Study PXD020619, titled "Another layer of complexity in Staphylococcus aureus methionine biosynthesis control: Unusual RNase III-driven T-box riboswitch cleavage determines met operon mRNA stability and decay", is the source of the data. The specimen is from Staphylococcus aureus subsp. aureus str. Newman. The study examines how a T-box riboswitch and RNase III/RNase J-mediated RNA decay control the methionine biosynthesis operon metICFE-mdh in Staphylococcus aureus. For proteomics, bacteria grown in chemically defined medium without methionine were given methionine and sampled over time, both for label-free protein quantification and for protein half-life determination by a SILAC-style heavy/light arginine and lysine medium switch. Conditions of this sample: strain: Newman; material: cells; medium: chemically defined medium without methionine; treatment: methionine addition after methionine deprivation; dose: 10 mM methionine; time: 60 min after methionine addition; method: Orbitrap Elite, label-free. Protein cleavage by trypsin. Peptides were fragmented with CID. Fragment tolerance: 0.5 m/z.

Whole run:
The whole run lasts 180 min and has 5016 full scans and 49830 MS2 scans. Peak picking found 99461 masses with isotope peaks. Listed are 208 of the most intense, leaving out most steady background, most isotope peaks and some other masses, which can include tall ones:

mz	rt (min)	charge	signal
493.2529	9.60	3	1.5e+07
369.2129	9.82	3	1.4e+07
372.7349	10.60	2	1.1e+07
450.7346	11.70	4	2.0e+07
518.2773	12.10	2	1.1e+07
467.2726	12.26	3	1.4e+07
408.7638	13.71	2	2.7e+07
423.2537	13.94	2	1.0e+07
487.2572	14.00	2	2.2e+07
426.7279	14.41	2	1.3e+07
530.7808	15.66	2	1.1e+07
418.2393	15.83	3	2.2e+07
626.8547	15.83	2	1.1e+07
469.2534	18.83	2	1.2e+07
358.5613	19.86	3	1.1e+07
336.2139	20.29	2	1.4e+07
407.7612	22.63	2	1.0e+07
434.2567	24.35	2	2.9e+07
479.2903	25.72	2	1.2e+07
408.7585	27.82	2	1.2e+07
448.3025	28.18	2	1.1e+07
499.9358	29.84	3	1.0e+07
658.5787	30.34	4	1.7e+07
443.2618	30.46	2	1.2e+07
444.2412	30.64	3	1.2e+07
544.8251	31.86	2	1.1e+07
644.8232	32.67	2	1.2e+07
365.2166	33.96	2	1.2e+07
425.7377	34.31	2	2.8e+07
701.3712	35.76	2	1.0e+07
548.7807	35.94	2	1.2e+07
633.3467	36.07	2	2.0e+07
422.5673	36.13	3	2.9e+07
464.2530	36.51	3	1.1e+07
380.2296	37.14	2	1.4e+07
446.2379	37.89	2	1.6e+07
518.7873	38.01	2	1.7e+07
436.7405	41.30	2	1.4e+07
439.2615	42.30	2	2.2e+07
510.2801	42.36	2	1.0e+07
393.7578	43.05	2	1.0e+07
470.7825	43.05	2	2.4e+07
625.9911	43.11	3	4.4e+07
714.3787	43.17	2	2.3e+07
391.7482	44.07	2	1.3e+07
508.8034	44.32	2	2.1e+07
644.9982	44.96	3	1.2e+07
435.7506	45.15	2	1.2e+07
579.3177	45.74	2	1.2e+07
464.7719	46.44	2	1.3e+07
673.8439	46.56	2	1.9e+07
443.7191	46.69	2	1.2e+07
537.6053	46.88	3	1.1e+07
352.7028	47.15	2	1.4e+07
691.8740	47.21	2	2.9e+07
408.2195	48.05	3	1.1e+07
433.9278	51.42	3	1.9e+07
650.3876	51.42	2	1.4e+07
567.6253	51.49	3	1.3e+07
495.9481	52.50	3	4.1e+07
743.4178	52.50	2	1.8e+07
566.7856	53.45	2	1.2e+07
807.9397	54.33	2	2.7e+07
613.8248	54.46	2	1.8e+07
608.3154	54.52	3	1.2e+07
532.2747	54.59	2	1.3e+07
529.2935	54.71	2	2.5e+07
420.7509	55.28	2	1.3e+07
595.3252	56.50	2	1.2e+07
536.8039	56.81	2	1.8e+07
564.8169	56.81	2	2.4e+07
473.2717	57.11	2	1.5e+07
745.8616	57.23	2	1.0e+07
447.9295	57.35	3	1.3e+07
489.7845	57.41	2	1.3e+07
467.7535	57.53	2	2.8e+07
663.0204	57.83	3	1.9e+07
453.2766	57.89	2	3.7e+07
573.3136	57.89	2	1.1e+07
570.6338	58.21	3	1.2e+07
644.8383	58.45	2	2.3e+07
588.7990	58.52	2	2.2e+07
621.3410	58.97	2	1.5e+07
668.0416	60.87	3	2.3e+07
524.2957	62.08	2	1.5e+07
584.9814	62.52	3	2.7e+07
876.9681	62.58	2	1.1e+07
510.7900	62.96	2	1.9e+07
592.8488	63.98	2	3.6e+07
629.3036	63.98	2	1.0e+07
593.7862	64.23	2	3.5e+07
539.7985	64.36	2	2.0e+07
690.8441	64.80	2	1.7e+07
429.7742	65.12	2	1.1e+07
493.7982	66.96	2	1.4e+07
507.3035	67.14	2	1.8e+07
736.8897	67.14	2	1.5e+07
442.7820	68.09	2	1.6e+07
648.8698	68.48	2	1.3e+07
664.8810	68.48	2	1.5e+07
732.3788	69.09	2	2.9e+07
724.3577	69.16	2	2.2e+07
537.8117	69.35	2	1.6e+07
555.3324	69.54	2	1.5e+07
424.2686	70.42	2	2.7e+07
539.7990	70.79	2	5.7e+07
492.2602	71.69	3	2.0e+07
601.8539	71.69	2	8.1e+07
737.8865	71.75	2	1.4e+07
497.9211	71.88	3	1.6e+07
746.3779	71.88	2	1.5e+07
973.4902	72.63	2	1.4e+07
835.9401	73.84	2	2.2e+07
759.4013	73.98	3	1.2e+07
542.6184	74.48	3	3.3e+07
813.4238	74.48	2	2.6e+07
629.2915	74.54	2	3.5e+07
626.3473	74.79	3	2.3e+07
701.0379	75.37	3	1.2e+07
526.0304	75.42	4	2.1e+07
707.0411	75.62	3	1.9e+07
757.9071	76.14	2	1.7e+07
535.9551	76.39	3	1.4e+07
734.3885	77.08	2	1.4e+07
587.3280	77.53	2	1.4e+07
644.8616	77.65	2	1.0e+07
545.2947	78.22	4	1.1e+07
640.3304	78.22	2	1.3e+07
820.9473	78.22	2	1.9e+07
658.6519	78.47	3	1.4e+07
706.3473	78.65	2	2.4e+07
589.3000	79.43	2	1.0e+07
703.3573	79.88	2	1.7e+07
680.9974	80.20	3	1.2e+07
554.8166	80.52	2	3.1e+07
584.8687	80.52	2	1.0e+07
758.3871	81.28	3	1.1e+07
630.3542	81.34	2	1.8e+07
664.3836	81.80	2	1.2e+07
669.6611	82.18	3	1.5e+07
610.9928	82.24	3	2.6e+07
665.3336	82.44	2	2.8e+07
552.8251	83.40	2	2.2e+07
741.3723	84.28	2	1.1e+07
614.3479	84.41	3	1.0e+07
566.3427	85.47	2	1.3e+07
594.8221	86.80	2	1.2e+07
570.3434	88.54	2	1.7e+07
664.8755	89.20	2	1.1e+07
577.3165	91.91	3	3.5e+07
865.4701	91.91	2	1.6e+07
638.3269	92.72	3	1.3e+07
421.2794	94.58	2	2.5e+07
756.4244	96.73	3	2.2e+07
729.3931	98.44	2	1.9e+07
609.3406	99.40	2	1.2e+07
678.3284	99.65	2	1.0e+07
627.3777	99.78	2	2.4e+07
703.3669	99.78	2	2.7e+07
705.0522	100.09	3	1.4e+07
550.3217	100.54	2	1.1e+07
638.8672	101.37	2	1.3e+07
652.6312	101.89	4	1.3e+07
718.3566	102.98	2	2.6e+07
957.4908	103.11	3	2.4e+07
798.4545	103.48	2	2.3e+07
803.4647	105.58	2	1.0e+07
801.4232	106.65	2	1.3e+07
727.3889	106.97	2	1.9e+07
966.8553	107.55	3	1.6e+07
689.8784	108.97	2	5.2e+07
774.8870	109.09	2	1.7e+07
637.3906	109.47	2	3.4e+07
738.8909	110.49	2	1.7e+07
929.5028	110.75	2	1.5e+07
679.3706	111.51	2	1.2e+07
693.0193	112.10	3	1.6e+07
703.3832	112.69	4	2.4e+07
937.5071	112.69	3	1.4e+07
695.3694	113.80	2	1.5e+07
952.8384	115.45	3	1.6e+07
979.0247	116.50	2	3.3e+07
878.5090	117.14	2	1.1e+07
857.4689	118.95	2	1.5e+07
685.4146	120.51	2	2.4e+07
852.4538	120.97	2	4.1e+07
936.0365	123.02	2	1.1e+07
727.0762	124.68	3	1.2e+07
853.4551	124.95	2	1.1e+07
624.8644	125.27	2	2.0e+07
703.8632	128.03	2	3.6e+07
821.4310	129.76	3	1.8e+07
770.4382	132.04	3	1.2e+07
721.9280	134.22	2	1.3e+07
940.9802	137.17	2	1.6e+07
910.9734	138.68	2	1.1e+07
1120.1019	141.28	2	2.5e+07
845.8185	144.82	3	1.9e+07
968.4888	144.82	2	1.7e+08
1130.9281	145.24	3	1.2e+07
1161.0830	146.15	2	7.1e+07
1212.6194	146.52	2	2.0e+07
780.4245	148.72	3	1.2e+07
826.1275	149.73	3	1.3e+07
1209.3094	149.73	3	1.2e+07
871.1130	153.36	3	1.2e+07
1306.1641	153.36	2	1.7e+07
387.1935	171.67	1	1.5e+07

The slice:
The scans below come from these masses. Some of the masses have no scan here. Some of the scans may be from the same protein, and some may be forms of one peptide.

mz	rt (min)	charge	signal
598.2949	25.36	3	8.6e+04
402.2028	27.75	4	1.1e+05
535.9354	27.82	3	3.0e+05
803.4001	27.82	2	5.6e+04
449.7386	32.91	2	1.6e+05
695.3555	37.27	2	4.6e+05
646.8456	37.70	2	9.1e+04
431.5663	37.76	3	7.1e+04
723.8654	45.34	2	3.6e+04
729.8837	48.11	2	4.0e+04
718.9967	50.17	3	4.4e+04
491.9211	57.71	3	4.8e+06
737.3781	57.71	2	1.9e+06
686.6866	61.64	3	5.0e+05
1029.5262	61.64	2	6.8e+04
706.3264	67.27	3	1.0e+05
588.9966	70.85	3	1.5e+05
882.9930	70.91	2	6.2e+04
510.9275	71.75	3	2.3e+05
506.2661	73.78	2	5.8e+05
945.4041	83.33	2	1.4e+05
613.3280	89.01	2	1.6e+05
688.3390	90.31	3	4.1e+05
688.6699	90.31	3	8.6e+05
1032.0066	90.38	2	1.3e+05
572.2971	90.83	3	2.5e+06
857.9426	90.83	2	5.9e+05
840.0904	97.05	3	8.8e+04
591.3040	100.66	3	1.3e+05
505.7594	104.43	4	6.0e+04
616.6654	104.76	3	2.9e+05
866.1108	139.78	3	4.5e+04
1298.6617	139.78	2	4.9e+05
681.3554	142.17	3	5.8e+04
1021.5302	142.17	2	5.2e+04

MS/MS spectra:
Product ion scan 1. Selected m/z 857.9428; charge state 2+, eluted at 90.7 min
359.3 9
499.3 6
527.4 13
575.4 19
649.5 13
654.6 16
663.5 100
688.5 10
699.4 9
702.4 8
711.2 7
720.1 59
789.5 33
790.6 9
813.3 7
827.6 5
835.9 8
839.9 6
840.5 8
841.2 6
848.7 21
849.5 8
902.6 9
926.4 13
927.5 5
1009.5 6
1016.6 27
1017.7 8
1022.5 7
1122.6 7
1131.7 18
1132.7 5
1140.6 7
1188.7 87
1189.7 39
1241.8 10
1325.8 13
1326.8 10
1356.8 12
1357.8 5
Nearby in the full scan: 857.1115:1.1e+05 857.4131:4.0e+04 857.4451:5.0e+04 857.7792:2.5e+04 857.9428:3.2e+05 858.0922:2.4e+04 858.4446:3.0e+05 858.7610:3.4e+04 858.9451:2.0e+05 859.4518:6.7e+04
Proposed peptides:
1. FEIHGDNLTITDAIR 99%
Explained peaks: 359.3 -> y3 | 499.3 -> a4 | 527.4 -> b4 | 575.4 -> y5 | 654.6 -> y12-H2O^2+ | 663.5 -> y12^2+ | 688.5 -> y6 | 699.4 -> b6 | 711.2 -> y13-H2O^2+ | 720.1 -> y13^2+ | 789.5 -> y7 | 790.6 -> y7 iso1 | 813.3 -> b7 | 902.6 -> y8 | 926.4 -> b8 | 927.5 -> b8 iso1 | 1009.5 -> b9-H2O | 1016.6 -> y9 | 1017.7 -> y9 iso1 | 1122.6 -> b10-H2O | 1131.7 -> y10 | 1132.7 -> y10 iso1 | 1140.6 -> b10 | 1188.7 -> y11 | 1189.7 -> y11 iso1 | 1241.8 -> b11 | 1325.8 -> y12 | 1326.8 -> y12 iso1 | 1356.8 -> b12 | 1357.8 -> b12 iso1

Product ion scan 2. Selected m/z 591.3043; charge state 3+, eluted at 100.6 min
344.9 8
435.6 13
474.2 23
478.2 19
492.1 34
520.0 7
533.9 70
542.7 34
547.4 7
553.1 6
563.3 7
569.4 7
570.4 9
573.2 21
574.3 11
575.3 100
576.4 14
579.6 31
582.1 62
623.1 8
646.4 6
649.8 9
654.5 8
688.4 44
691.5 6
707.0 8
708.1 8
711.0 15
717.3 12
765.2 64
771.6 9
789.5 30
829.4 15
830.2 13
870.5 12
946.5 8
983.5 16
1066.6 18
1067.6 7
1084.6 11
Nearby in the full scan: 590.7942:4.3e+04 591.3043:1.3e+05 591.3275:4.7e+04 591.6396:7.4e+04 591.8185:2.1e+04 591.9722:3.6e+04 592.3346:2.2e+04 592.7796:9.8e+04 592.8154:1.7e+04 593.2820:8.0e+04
Proposed peptides:
1. FEIH[Carbamidomethyl]GDNLTITDAIR 20%
2. [Carbamidomethyl]-FEIHGDNLTITDAIR 10%
3. FEIHGD[Carbamidomethyl]NLTITDAIR 5%
Explained peaks (top candidate): 344.9 -> y6^2+ | 435.6 -> b7^2+ | 474.2 -> y4 | 492.1 -> b8^2+ | 533.9 -> b9-H2O^2+ | 542.7 -> b9^2+ or y14^3+ | 575.3 -> y5 | 576.4 -> y5 iso1 | 649.8 -> b11^2+ | 688.4 -> y6 | 789.5 -> y7 | 870.5 -> b7 | 983.5 -> b8 | 1066.6 -> b9-H2O | 1067.6 -> b9-H2O iso1 | 1084.6 -> b9

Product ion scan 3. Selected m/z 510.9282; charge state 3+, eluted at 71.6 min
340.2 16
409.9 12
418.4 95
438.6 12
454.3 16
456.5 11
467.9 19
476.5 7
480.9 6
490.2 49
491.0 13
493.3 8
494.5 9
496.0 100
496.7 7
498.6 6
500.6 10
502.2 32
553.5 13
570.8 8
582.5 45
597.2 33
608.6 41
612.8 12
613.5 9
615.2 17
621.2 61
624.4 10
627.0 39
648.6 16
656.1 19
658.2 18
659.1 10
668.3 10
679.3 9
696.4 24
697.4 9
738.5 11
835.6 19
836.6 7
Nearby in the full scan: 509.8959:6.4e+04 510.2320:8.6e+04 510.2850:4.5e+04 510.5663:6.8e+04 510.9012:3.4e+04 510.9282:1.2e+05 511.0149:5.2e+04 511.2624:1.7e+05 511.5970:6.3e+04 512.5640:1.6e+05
Proposed peptides:
1. [Carbamidomethyl]-YFNDVPNAVAHVK 85%
Explained peaks: 340.2 -> a2 | 418.4 -> y8^2+ | 454.3 -> y4 | 467.9 -> y9^2+ | 480.9 -> b8-H2O^2+ | 490.2 -> b8^2+ | 553.5 -> y5 | 582.5 -> y11^2+ | 597.2 -> b4 | 624.4 -> y6 | 656.1 -> y12^2+ | 696.4 -> b5 | 697.4 -> b5 iso1 | 738.5 -> y7 | 835.6 -> y8 | 836.6 -> y8 iso1

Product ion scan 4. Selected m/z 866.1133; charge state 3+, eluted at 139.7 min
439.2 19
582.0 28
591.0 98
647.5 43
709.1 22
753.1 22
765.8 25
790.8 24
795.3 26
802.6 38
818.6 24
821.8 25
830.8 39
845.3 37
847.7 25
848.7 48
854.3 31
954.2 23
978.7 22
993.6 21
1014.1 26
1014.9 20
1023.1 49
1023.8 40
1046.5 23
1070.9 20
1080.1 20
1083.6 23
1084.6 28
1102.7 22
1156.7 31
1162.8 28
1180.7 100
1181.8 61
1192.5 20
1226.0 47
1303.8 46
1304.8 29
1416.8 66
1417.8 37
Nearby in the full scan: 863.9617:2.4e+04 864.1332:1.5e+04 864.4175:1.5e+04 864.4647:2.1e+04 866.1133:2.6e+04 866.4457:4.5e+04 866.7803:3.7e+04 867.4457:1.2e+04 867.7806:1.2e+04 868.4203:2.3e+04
Proposed peptides:
1. FYQLPQSEYFLPSQTNFIFVK 90%
Explained peaks: 439.2 -> b3 | 582.0 -> y10-H2O^2+ | 591.0 -> y10^2+ | 647.5 -> y11^2+ | 709.1 -> b11^2+ | 802.6 -> y13^2+ | 978.7 -> y8-H2O | 993.6 -> b8 | 1014.1 -> y17-H2O^2+ | 1023.1 -> y17^2+ | 1046.5 -> b17^2+ | 1083.6 -> y9 | 1102.7 -> b18^2+ | 1156.7 -> b9 | 1162.8 -> y10-H2O | 1180.7 -> y10 | 1181.8 -> y10 iso1 | 1226.0 -> b20^2+ | 1303.8 -> b10 | 1304.8 -> b10 iso1 | 1416.8 -> b11 | 1417.8 -> b11 iso1

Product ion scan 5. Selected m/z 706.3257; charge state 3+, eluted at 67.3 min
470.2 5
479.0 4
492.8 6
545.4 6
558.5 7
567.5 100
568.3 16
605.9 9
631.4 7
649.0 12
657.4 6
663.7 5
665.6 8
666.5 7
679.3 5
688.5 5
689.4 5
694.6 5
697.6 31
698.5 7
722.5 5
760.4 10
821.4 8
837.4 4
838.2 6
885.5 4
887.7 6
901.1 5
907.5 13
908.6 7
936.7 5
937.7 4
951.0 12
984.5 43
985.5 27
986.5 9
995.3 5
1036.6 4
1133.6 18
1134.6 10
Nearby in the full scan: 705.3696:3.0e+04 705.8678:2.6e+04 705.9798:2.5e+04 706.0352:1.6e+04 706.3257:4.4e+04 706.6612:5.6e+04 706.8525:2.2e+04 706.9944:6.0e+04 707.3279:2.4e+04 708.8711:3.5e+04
Proposed peptides:
1. VKGNC[Carbamidomethyl]DFYPEFENEAVAK 99%
Explained peaks: 492.8 -> b8^2+ | 567.5 -> y10^2+ | 605.9 -> b10^2+ | 631.4 -> y6 | 649.0 -> y11^2+ | 679.3 -> b11^2+ | 722.5 -> y12^2+ | 760.4 -> y7 | 821.4 -> b7 | 901.1 -> b15^2+ | 907.5 -> y8 | 908.6 -> y8 iso1 | 984.5 -> b8 | 985.5 -> b8 iso1 | 1036.6 -> y9 | 1133.6 -> y10 | 1134.6 -> y10 iso1

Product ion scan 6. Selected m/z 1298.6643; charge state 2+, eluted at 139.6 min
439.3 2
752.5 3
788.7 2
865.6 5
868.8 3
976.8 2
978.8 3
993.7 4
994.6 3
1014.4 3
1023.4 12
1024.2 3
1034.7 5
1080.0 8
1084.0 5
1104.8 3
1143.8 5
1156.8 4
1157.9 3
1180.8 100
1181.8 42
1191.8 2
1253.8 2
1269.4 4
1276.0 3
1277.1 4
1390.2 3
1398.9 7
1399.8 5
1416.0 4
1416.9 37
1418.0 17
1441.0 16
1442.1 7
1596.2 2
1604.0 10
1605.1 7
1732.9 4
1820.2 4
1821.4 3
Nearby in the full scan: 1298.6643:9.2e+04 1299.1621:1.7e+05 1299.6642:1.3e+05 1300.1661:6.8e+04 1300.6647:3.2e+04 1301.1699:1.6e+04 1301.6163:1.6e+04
Same neutral mass as scan 4, in a different charge state and at about the same time. Shared peaks include scan 4's b3, b8, b9, b11, y9, y10 and y17^2+.
Proposed peptides:
1. FYQLPQSEYFLPSQTNFIFVK 99%
Explained peaks: 439.3 -> b3 | 868.8 -> y7 | 978.8 -> y8-H2O | 993.7 -> b8 | 1023.4 -> y17^2+ | 1080.0 -> y18^2+ | 1084.0 -> y9 | 1143.8 -> y19^2+ | 1156.8 -> b9 | 1157.9 -> b9 iso1 | 1180.8 -> y10 | 1181.8 -> y10 iso1 | 1276.0 -> y11-H2O | 1398.9 -> b11-H2O | 1416.9 -> b11 | 1418.0 -> b11 iso1 | 1441.0 -> y12 | 1442.1 -> y12 iso1 | 1604.0 -> y13 | 1605.1 -> y13 iso1 | 1820.2 -> y15

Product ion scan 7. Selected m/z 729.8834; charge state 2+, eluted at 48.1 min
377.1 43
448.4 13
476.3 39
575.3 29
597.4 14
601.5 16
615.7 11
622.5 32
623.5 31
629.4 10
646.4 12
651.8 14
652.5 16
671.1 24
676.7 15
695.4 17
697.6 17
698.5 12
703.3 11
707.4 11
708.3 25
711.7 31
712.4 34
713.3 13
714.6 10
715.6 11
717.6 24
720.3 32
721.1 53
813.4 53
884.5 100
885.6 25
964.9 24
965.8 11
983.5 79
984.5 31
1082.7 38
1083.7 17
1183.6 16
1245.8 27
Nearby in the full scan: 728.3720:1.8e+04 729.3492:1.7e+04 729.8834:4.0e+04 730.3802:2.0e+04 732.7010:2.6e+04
Proposed peptides:
1. [Carbamidomethyl]-VGYVVASEHAIEK 90%
Explained peaks: 377.1 -> b3 | 476.3 -> b4 | 575.3 -> b5 | 597.4 -> y5 | 646.4 -> b6 | 651.8 -> y12^2+ | 708.3 -> y6-H2O | 721.1 -> prec-H2O^2+ | 813.4 -> y7 | 884.5 -> y8 | 885.6 -> y8 iso1 | 983.5 -> y9 | 984.5 -> y9 iso1 | 1082.7 -> y10 | 1083.7 -> y10 iso1 | 1183.6 -> b11

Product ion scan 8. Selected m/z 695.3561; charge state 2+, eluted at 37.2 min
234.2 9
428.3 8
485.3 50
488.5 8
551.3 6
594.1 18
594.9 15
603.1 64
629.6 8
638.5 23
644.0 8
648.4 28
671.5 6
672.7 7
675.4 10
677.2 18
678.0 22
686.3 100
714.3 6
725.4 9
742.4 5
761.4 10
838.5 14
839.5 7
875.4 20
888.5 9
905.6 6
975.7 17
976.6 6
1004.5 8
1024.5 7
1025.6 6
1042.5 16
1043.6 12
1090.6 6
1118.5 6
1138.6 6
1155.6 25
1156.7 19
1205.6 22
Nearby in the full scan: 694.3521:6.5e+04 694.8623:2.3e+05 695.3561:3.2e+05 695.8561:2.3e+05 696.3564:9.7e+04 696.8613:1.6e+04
Proposed peptides:
1. LASNENLYGPSPK 99%
Explained peaks: 428.3 -> y4 | 485.3 -> y5 | 603.1 -> y11^2+ | 648.4 -> y6 | 686.3 -> prec-H2O^2+ | 725.4 -> b7-NH3 | 742.4 -> b7 | 761.4 -> y7 | 875.4 -> y8 | 888.5 -> b8-NH3 | 905.6 -> b8 | 1004.5 -> y9 | 1042.5 -> b10-NH3 | 1043.6 -> b10-NH3 iso1 | 1205.6 -> y11

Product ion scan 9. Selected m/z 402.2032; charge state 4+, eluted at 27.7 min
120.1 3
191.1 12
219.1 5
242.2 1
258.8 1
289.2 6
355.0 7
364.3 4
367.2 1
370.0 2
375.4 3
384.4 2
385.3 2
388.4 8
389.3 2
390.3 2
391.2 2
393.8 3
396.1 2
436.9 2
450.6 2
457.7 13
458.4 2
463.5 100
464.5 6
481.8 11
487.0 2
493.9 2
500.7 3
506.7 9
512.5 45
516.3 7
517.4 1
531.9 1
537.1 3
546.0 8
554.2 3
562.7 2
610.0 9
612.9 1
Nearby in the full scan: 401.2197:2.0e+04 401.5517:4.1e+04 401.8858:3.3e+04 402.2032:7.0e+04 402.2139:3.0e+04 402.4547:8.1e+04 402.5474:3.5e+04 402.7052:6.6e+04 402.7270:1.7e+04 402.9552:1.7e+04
Proposed peptides:
1. AFYTHGHLYQVNR 99%
Explained peaks: 120.1 -> F immonium | 191.1 -> a2 | 219.1 -> b2 | 289.2 -> y2 | 457.7 -> y11-H2O^3+ or y11-NH3^3+ | 463.5 -> y11^3+ | 506.7 -> y12-H2O^3+ or y12-NH3^3+ | 512.5 -> y12^3+ | 516.3 -> y4 | 517.4 -> y4 iso1 | 546.0 -> b9^2+ | 610.0 -> b10^2+

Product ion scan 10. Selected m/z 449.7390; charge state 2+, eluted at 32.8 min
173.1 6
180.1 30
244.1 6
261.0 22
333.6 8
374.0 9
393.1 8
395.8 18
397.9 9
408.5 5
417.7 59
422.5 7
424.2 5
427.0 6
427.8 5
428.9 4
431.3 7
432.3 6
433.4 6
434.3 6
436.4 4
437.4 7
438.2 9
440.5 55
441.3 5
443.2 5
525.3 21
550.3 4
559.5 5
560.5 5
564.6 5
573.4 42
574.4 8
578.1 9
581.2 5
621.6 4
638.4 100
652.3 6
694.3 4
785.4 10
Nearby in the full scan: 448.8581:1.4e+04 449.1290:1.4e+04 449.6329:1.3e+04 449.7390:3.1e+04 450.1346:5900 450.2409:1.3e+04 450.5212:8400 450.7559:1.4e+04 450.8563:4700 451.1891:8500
Proposed peptides:
1. LM[Oxidation]LTNYK 95%
Explained peaks: 261.0 -> b2 | 374.0 -> b3 | 424.2 -> y3 | 440.5 -> prec-H2O^2+ | 525.3 -> y4 | 638.4 -> y5 | 785.4 -> y6

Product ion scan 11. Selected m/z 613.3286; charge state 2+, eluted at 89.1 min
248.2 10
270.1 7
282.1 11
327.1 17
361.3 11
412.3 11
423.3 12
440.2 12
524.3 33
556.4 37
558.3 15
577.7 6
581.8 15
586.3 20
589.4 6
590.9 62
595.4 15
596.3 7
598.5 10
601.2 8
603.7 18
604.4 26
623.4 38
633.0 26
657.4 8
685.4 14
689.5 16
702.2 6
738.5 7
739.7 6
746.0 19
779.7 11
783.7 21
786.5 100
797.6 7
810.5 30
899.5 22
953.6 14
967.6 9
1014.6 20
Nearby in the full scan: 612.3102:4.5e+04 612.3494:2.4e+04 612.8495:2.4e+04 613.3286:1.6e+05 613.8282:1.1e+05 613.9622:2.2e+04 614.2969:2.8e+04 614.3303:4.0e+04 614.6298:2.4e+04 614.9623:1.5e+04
Proposed peptides:
1. [Carbamidomethyl]-GPDLYVYLTK 80%
Explained peaks: 248.2 -> y2 | 327.1 -> b3 | 361.3 -> y3 | 412.3 -> a4 | 440.2 -> b4 | 524.3 -> y4 | 556.4 -> y9^2+ | 604.4 -> prec-H2O^2+ | 623.4 -> y5 | 702.2 -> b6 | 786.5 -> y6 | 899.5 -> y7 | 1014.6 -> y8

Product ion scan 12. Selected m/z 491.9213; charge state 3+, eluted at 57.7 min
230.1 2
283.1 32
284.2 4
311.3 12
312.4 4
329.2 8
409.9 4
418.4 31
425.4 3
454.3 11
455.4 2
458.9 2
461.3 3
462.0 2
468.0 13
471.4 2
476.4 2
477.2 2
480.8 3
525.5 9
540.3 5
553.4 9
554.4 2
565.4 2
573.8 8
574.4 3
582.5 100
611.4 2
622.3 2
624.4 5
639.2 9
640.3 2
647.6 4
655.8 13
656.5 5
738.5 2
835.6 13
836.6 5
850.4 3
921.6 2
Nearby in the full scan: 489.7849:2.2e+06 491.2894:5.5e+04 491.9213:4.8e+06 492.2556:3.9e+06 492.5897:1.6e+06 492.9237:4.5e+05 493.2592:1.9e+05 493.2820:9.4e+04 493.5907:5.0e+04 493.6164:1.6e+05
Compared with scan 3, the neutral mass is about 57.02 Da lighter. Shared peaks include scan 3's y4, y5, y6, y7, y8, y8^2+, y9^2+ and y11^2+. Moved by the same mass, divided by the ion's charge: that scan's b4 to 540.3, b5 to 639.2, b8^2+ to 461.3.
Proposed peptides:
1. YFNDVPNAVAHVK 99%
Explained peaks: 283.1 -> a2 | 311.3 -> b2 | 418.4 -> y8^2+ | 425.4 -> b3 | 454.3 -> y4 | 455.4 -> y4 iso1 | 461.3 -> b8^2+ | 468.0 -> y9^2+ | 525.5 -> y10^2+ | 540.3 -> b4 | 553.4 -> y5 | 554.4 -> y5 iso1 | 573.8 -> y11-H2O^2+ or y11-NH3^2+ | 582.5 -> y11^2+ | 624.4 -> y6 | 639.2 -> b5 | 640.3 -> b5 iso1 | 738.5 -> y7 | 835.6 -> y8 | 836.6 -> y8 iso1 | 850.4 -> b7 | 921.6 -> b8

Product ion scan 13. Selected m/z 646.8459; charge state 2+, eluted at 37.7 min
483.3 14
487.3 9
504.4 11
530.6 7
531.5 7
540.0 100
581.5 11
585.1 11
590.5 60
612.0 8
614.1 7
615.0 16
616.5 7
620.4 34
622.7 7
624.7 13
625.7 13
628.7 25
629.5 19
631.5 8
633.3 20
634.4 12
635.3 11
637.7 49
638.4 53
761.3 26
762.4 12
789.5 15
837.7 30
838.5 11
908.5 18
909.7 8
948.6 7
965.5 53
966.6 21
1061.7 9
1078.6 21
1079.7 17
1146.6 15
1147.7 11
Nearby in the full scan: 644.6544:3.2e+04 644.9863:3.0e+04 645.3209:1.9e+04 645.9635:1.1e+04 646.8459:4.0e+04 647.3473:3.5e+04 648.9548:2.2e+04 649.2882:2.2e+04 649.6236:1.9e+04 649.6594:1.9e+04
Proposed peptides:
1. ITIGFKEQNDK 99%
Explained peaks: 483.3 -> y8^2+ | 487.3 -> y4-NH3 | 504.4 -> y4 | 540.0 -> y9^2+ | 581.5 -> y10-H2O^2+ | 590.5 -> y10^2+ | 633.3 -> y5 | 637.7 -> prec-H2O^2+ | 761.3 -> y6 | 762.4 -> y6 iso1 | 789.5 -> b7 | 908.5 -> y7 | 909.7 -> y7 iso1 | 948.6 -> y8-NH3 | 965.5 -> y8 | 966.6 -> y8 iso1 | 1078.6 -> y9 | 1079.7 -> y9 iso1 | 1146.6 -> b10 | 1147.7 -> b10 iso1

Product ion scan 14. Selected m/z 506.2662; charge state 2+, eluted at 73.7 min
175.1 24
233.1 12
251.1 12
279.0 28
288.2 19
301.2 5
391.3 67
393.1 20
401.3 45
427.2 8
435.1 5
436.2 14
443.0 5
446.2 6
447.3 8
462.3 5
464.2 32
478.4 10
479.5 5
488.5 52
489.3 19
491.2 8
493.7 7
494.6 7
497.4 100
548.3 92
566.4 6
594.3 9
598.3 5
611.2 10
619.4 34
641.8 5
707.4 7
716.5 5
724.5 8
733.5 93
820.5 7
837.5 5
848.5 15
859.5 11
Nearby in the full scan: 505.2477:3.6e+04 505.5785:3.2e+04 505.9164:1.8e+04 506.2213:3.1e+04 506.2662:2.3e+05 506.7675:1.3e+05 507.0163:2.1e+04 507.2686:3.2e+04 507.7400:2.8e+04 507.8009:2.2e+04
Proposed peptides:
1. YDNAFLLR 99%
Explained peaks: 175.1 -> y1 | 251.1 -> a2 | 279.0 -> b2 | 288.2 -> y2 | 393.1 -> b3 | 401.3 -> y3 | 436.2 -> a4 | 446.2 -> b4-H2O | 464.2 -> b4 | 497.4 -> prec-H2O^2+ | 548.3 -> y4 | 594.3 -> b5-NH3 | 611.2 -> b5 | 619.4 -> y5 | 707.4 -> b6-NH3 | 716.5 -> y6-NH3 | 733.5 -> y6 | 820.5 -> b7-NH3 | 837.5 -> b7 | 848.5 -> y7

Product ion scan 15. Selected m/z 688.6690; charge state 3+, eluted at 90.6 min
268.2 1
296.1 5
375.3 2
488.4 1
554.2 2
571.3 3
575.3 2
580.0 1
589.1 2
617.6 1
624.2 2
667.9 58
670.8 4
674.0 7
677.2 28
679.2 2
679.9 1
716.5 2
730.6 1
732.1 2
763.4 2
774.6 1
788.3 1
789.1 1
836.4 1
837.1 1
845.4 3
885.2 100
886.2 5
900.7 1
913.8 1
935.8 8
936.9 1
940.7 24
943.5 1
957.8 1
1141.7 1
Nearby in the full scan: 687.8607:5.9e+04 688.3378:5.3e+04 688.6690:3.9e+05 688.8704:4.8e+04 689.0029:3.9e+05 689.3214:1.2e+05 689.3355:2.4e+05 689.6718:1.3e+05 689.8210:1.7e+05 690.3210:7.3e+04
Proposed peptides:
1. AEERN[Deamidated]DDLYAGIDLINNK 25%
2. AEERNDDLYAGIDLINNK isolated at M+1 15%
Explained peaks (top candidate): 845.4 -> b15^2+ | 940.7 -> y9-NH3

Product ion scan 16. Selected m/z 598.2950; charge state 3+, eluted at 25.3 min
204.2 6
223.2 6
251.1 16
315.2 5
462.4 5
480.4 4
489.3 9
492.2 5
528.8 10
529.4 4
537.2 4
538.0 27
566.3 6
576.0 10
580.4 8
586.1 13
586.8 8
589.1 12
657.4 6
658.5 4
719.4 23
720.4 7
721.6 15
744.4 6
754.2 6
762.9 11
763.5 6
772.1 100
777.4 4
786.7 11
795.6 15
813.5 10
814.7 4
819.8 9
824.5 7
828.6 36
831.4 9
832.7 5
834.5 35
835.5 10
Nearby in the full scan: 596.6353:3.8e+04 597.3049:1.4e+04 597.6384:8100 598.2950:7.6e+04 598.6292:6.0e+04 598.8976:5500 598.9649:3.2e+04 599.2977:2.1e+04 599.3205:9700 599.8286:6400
Proposed peptides:
1. HLTGTFSSKN[Deamidated]GETVEGK 98%
Explained peaks: 204.2 -> y2 | 223.2 -> a2 | 251.1 -> b2 | 315.2 -> y3-H2O | 480.4 -> b9^2+ | 528.8 -> b10-H2O^2+ | 538.0 -> b10^2+ | 566.3 -> b11^2+ | 657.4 -> b6 | 719.4 -> y7 | 720.4 -> y7 iso1 | 721.6 -> y14^2+ | 744.4 -> b7 | 762.9 -> y15-H2O^2+ | 772.1 -> y15^2+ | 786.7 -> b15-H2O^2+ | 795.6 -> b15^2+ | 813.5 -> b8-H2O | 814.7 -> b8-H2O iso1 | 828.6 -> y16^2+ | 831.4 -> b8 | 834.5 -> y8 | 835.5 -> y8 iso1

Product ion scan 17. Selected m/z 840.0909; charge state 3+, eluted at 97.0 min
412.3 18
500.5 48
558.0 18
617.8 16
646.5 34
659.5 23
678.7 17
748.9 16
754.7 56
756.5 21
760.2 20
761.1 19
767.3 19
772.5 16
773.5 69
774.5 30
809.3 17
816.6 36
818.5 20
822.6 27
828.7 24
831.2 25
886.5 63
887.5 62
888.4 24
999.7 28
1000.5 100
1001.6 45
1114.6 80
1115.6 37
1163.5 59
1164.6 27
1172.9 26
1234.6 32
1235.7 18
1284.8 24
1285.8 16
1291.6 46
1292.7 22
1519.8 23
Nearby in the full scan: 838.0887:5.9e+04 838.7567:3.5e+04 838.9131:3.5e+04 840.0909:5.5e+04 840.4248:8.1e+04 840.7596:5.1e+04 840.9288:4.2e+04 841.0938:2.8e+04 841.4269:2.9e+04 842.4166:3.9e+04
Proposed peptides:
1. [Carbamidomethyl]-AEERNDDLYAGIDLINNKLER 40%
2. AEERND[Carbamidomethyl]DLYAGIDLINNKLER 10%
3. AEE[Carbamidomethyl]RNDDLYAGIDLINNKLER 5%
4. AE[Carbamidomethyl]ERNDDLYAGIDLINNKLER 5%
Explained peaks (top candidate): 500.5 -> y8^2+ | 558.0 -> y9^2+ | 617.8 -> b10^2+ | 646.5 -> b11^2+ | 659.5 -> y5 | 678.7 -> y12^2+ | 754.7 -> y19^3+ | 756.5 -> y6-NH3 | 760.2 -> y13^2+ | 772.5 -> b6 | 773.5 -> y6 | 774.5 -> y6 iso1 | 816.6 -> y14^2+ | 886.5 -> y7 | 999.7 -> y8 | 1000.5 -> b8 | 1001.6 -> b8 iso1 | 1114.6 -> y9 | 1115.6 -> y9 iso1 | 1163.5 -> b9 | 1164.6 -> b9 iso1 | 1172.9 -> b20^2+ | 1234.6 -> b10 | 1235.7 -> b10 iso1 | 1284.8 -> y11 | 1285.8 -> y11 iso1 | 1291.6 -> b11 | 1292.7 -> b11 iso1 | 1519.8 -> b13

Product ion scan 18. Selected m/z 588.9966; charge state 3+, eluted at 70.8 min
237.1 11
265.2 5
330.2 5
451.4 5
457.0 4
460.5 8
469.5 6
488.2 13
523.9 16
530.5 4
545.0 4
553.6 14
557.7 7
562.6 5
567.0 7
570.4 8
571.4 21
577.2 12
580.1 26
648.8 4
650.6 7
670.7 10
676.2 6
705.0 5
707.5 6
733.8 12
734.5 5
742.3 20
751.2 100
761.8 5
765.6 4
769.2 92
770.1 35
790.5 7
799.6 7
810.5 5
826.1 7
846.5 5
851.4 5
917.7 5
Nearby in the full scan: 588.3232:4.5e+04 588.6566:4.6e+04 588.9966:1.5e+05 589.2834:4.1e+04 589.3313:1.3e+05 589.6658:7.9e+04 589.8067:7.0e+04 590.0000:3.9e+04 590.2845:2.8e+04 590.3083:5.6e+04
Proposed peptides:
1. TYSNSATKIEVTIPLK 99%
Explained peaks: 237.1 -> a2 | 265.2 -> b2 | 457.0 -> y8^2+ | 553.6 -> y5-H2O or b5 | 571.4 -> y5 or y10^2+ | 650.6 -> y12^2+ | 670.7 -> y6 | 705.0 -> b13^2+ | 742.3 -> y14-H2O^2+ | 751.2 -> y14^2+ | 799.6 -> y7

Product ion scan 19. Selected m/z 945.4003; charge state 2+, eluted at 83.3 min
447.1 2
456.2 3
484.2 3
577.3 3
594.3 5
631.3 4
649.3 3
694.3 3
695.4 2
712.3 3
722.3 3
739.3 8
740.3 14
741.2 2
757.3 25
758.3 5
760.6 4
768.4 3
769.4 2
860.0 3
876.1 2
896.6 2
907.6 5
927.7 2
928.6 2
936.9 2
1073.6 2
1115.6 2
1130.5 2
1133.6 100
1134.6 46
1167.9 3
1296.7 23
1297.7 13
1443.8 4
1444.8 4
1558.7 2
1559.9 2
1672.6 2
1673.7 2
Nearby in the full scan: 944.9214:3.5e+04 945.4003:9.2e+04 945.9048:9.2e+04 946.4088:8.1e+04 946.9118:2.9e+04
Against scan 5, this peptide measures about 227.17 Da lighter. Shared peaks include that scan's y6, y7, y8 and y10. Moved by the same mass: that scan's b7 to 594.3 (b5 here), b8 to 757.3 (b6 here).
Proposed peptides:
1. GNC[Carbamidomethyl]DFYPEFENEAVAK 99%
Explained peaks: 447.1 -> b4 | 577.3 -> b5-NH3 | 594.3 -> b5 | 631.3 -> y6 | 739.3 -> b6-H2O | 740.3 -> b6-NH3 | 741.2 -> b6-NH3 iso1 | 757.3 -> b6 | 758.3 -> b6 iso1 | 760.6 -> y7 | 860.0 -> y14^2+ | 907.6 -> y8 | 1115.6 -> y10-H2O | 1130.5 -> b9 | 1133.6 -> y10 | 1134.6 -> y10 iso1 | 1296.7 -> y11 | 1297.7 -> y11 iso1 | 1443.8 -> y12 | 1558.7 -> y13 | 1559.9 -> y13 iso1 | 1672.6 -> b14 | 1673.7 -> b14 iso1

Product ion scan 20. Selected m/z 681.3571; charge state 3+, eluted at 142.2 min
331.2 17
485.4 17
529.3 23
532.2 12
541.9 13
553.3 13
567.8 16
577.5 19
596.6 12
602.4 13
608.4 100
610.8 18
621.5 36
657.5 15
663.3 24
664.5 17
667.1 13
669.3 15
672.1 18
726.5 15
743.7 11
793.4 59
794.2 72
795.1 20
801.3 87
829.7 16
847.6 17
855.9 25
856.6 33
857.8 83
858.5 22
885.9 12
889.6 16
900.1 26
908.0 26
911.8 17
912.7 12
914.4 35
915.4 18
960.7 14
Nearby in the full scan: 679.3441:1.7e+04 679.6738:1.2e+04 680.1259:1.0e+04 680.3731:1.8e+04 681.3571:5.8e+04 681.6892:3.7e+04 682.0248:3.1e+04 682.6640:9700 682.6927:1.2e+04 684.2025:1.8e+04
Proposed peptides:
1. DTKDEVLPALAYFTFSPK 90%
Explained peaks: 331.2 -> y3 | 485.4 -> b9^2+ | 541.9 -> b10^2+ | 577.5 -> b11^2+ | 621.5 -> y11^2+ | 726.5 -> y6 | 801.3 -> b7 | 847.6 -> b15-H2O^2+ | 856.6 -> b15^2+ | 889.6 -> y7 | 900.1 -> b16^2+

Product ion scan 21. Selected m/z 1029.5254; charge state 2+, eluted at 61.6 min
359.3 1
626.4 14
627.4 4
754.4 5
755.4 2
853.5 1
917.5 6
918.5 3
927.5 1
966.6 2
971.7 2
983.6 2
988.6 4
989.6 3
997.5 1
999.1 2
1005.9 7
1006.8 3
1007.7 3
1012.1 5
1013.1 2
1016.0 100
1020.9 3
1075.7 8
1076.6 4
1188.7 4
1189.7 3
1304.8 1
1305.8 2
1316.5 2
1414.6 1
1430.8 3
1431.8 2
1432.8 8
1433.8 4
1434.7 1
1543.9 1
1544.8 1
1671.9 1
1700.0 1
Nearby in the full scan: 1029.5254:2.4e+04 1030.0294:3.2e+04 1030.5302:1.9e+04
Proposed peptides:
1. M[Oxidation]KE[Dehydrated]QLNQLSAYQPGLSPR 85%
Explained peaks: 626.4 -> y6 | 627.4 -> y6 iso1 | 754.4 -> y7 | 755.4 -> y7 iso1 | 917.5 -> y8 | 918.5 -> y8 iso1 | 971.7 -> y9-NH3 | 983.6 -> b8 | 988.6 -> y9 | 989.6 -> y9 iso1 | 1075.7 -> y10 | 1076.6 -> y10 iso1 | 1188.7 -> y11 | 1189.7 -> y11 iso1 | 1430.8 -> y13 | 1431.8 -> y13 iso1 | 1432.8 -> b12 | 1433.8 -> b12 iso1

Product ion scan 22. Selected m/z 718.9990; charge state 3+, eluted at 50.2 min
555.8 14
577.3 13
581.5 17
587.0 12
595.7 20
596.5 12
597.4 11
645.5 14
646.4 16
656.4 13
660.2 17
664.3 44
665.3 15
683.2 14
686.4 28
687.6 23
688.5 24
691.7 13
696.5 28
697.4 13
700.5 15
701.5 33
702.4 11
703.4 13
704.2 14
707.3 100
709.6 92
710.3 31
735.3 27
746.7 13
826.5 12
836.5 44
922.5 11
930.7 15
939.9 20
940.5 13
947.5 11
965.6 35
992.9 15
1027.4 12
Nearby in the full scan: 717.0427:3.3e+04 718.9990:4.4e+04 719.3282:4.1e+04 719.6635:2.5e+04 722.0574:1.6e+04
Proposed peptides:
1. YIKEYESNYETASDDSLK 99%
Explained peaks: 577.3 -> y5 | 595.7 -> b9^2+ | 660.2 -> b10^2+ | 664.3 -> y6 | 735.3 -> y7 | 746.7 -> b12^2+ | 826.5 -> b6 | 836.5 -> y8 | 965.6 -> y9 | 1027.4 -> b8

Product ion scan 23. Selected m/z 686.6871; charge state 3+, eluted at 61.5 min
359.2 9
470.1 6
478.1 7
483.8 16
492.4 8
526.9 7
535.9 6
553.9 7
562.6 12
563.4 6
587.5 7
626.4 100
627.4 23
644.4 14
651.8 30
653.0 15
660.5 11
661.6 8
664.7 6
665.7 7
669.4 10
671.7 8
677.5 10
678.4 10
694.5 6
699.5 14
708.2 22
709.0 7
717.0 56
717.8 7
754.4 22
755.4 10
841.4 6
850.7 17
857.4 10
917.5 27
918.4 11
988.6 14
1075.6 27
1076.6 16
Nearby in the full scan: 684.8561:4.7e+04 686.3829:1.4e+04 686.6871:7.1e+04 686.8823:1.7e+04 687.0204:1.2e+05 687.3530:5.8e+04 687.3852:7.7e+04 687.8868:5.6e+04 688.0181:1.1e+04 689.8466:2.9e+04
Proposed peptides:
1. M[Oxidation]KE[Dehydrated]QLNQLSAYQPGLSPR 35%
Explained peaks: 359.2 -> y3 | 492.4 -> b8^2+ | 526.9 -> b9-H2O^2+ | 535.9 -> b9^2+ | 626.4 -> y6 | 627.4 -> y6 iso1 | 717.0 -> b12^2+ | 754.4 -> y7 | 755.4 -> y7 iso1 | 841.4 -> b15-H2O^2+ | 850.7 -> b15^2+ | 917.5 -> y8 | 918.4 -> y8 iso1 | 988.6 -> y9 | 1075.6 -> y10 | 1076.6 -> y10 iso1

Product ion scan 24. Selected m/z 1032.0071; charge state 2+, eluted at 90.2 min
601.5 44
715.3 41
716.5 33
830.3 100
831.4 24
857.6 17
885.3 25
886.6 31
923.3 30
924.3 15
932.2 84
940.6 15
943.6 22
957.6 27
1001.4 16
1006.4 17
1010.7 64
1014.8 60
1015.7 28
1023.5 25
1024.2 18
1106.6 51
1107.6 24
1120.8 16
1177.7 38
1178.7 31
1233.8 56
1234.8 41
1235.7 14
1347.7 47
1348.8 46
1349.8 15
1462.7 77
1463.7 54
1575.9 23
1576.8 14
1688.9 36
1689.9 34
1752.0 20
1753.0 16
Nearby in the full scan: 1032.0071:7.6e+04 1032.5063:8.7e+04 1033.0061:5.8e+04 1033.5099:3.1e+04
Proposed peptides:
1. AEERNDDLYAGIDLINNK 99%
Explained peaks: 601.5 -> y5 | 715.3 -> b6 | 716.5 -> y6 | 830.3 -> b7 | 831.4 -> b7 iso1 | 886.6 -> y8 | 932.2 -> y16^2+ | 940.6 -> y9-NH3 | 943.6 -> b8 | 957.6 -> y9 | 1106.6 -> b9 | 1107.6 -> b9 iso1 | 1120.8 -> y10 | 1233.8 -> y11 | 1234.8 -> y11 iso1 | 1347.7 -> b12 | 1348.8 -> y12 | 1349.8 -> y12 iso1 | 1462.7 -> b13 | 1575.9 -> b14 | 1576.8 -> b14 iso1 | 1688.9 -> b15 | 1689.9 -> b15 iso1

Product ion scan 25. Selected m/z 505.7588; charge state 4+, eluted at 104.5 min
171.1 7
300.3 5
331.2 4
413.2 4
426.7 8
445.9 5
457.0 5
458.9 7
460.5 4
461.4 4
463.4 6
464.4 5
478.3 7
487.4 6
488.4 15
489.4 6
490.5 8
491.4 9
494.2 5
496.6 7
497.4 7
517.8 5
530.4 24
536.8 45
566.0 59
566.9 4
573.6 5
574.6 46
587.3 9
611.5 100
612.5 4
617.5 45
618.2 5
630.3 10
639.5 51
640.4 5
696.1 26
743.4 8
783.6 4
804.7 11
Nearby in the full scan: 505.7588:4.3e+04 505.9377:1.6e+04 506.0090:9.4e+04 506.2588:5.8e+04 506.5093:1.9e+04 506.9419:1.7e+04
Proposed peptides:
1. GLELGC[Carbamidomethyl]LFAFYGHTHVAK 99%
Explained peaks: 171.1 -> b2 | 413.2 -> b4 | 426.7 -> y11^3+ | 530.4 -> y9^2+ | 536.8 -> y14^3+ | 566.0 -> y10^2+ | 574.6 -> y15^3+ | 617.5 -> y16^3+ | 630.3 -> b6 | 639.5 -> y11^2+ | 696.1 -> y12^2+ | 743.4 -> b7 | 804.7 -> y14^2+

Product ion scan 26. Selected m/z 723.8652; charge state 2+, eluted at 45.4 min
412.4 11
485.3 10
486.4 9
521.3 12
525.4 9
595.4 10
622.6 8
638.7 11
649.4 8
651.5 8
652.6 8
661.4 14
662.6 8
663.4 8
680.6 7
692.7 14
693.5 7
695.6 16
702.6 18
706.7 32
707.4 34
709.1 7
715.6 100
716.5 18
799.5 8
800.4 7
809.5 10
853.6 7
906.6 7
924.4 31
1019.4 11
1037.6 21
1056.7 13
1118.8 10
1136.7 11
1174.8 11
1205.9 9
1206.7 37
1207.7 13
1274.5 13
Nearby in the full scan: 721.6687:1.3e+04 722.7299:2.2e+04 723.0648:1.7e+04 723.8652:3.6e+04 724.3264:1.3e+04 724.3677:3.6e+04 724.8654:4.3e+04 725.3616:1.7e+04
Proposed peptides:
1. [Carbamidomethyl]-LASNENLYGPSPK 75%
Explained peaks: 485.3 -> y5 | 638.7 -> y12^2+ | 799.5 -> b7 | 1019.4 -> b9 | 1118.8 -> y10

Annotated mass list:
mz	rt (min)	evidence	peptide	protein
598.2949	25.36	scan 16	HLTGTFSSKN[Deamidated]GETVEGK	Uncharacterized protein (A0A0H3K7H0)
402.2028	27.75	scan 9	AFYTHGHLYQVNR	Phosphoesterase (A0A0H3K885)
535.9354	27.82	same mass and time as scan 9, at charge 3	AFYTHGHLYQVNR	Phosphoesterase (A0A0H3K885)
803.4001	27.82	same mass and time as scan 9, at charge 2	AFYTHGHLYQVNR	Phosphoesterase (A0A0H3K885)
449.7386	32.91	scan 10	LM[Oxidation]LTNYK	Uncharacterized protein (A0A0H3K7H0)
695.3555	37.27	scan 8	LASNENLYGPSPK	hisC
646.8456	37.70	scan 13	ITIGFKEQNDK	hisC
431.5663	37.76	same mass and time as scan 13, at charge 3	ITIGFKEQNDK	hisC
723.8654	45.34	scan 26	[Carbamidomethyl]-LASNENLYGPSPK (uncertain)	hisC, if the peptide is right
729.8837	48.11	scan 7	[Carbamidomethyl]-VGYVVASEHAIEK	hisC
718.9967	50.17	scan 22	YIKEYESNYETASDDSLK	Uncharacterized protein (A0A0H3KFY5)
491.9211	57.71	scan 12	YFNDVPNAVAHVK	hpf
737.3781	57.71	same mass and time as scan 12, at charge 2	YFNDVPNAVAHVK	hpf
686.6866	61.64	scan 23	M[Oxidation]KE[Dehydrated]QLNQLSAYQPGLSPR (only a guess)	hisC, if the peptide is right
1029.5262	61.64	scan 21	M[Oxidation]KE[Dehydrated]QLNQLSAYQPGLSPR	hisC
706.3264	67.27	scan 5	VKGNC[Carbamidomethyl]DFYPEFENEAVAK	Phosphoesterase (A0A0H3K885)
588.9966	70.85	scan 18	TYSNSATKIEVTIPLK	hpf
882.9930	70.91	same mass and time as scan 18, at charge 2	TYSNSATKIEVTIPLK	hpf
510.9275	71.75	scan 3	[Carbamidomethyl]-YFNDVPNAVAHVK	hpf
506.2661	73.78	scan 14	YDNAFLLR	hisC
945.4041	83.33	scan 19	GNC[Carbamidomethyl]DFYPEFENEAVAK	Phosphoesterase (A0A0H3K885)
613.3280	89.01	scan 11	[Carbamidomethyl]-GPDLYVYLTK (uncertain)	Uncharacterized protein (A0A0H3K7H0), if the peptide is right
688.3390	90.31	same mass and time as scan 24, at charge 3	AEERNDDLYAGIDLINNK	hpf
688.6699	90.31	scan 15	AEERN[Deamidated]DDLYAGIDLINNK (only a guess)	hpf, if the peptide is right
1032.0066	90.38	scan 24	AEERNDDLYAGIDLINNK	hpf
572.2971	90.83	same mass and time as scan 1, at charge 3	FEIHGDNLTITDAIR	hpf
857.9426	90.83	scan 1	FEIHGDNLTITDAIR	hpf
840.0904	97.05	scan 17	[Carbamidomethyl]-AEERNDDLYAGIDLINNKLER (only a guess)	hpf, if the peptide is right
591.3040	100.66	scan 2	FEIH[Carbamidomethyl]GDNLTITDAIR (only a guess)	hpf, if the peptide is right
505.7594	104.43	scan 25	GLELGC[Carbamidomethyl]LFAFYGHTHVAK	Phosphoesterase (A0A0H3K885)
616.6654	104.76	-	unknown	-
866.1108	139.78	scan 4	FYQLPQSEYFLPSQTNFIFVK	hisC
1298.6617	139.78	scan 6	FYQLPQSEYFLPSQTNFIFVK	hisC
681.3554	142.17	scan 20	DTKDEVLPALAYFTFSPK	Uncharacterized protein (A0A0H3KFY5)
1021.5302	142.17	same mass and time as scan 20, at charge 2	DTKDEVLPALAYFTFSPK	Uncharacterized protein (A0A0H3KFY5)

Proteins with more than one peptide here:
- Scans 1, 3, 12, 18 and 24: 4 peptides of Ribosome hibernation promotion factor (hpf, Q99VM3). These scans cover residues 4-18, 31-43, 46-61 and 67-84 of its 190 residues. Scans 2, 15 and 17 may belong here too.
- Scans 4, 6, 7, 8, 13, 14 and 21: 6 peptides of Histidinol-phosphate aminotransferase (hisC, A6QF32). These scans cover residues 1-18, 33-45, 210-217, 230-242, 284-304 and 331-341 of its 352 residues. Scans 23 and 26 may belong here too.
- Scans 5, 9, 19 and 25: 4 peptides of Phosphoesterase (NWMN_1065, A0A0H3K885). These scans cover residues 51-68, 74-86 and 95-112 of its 167 residues.
- Scans 10 and 16: 2 peptides of Uncharacterized protein (NWMN_0677, A0A0H3K7H0). These scans cover residues 51-67 and 75-81 of its 146 residues. Scan 11 may belong here too.
- Scans 20 and 22: 2 peptides of Uncharacterized protein (NWMN_1123, A0A0H3KFY5). These scans cover residues 245-262 and 300-317 of its 317 residues.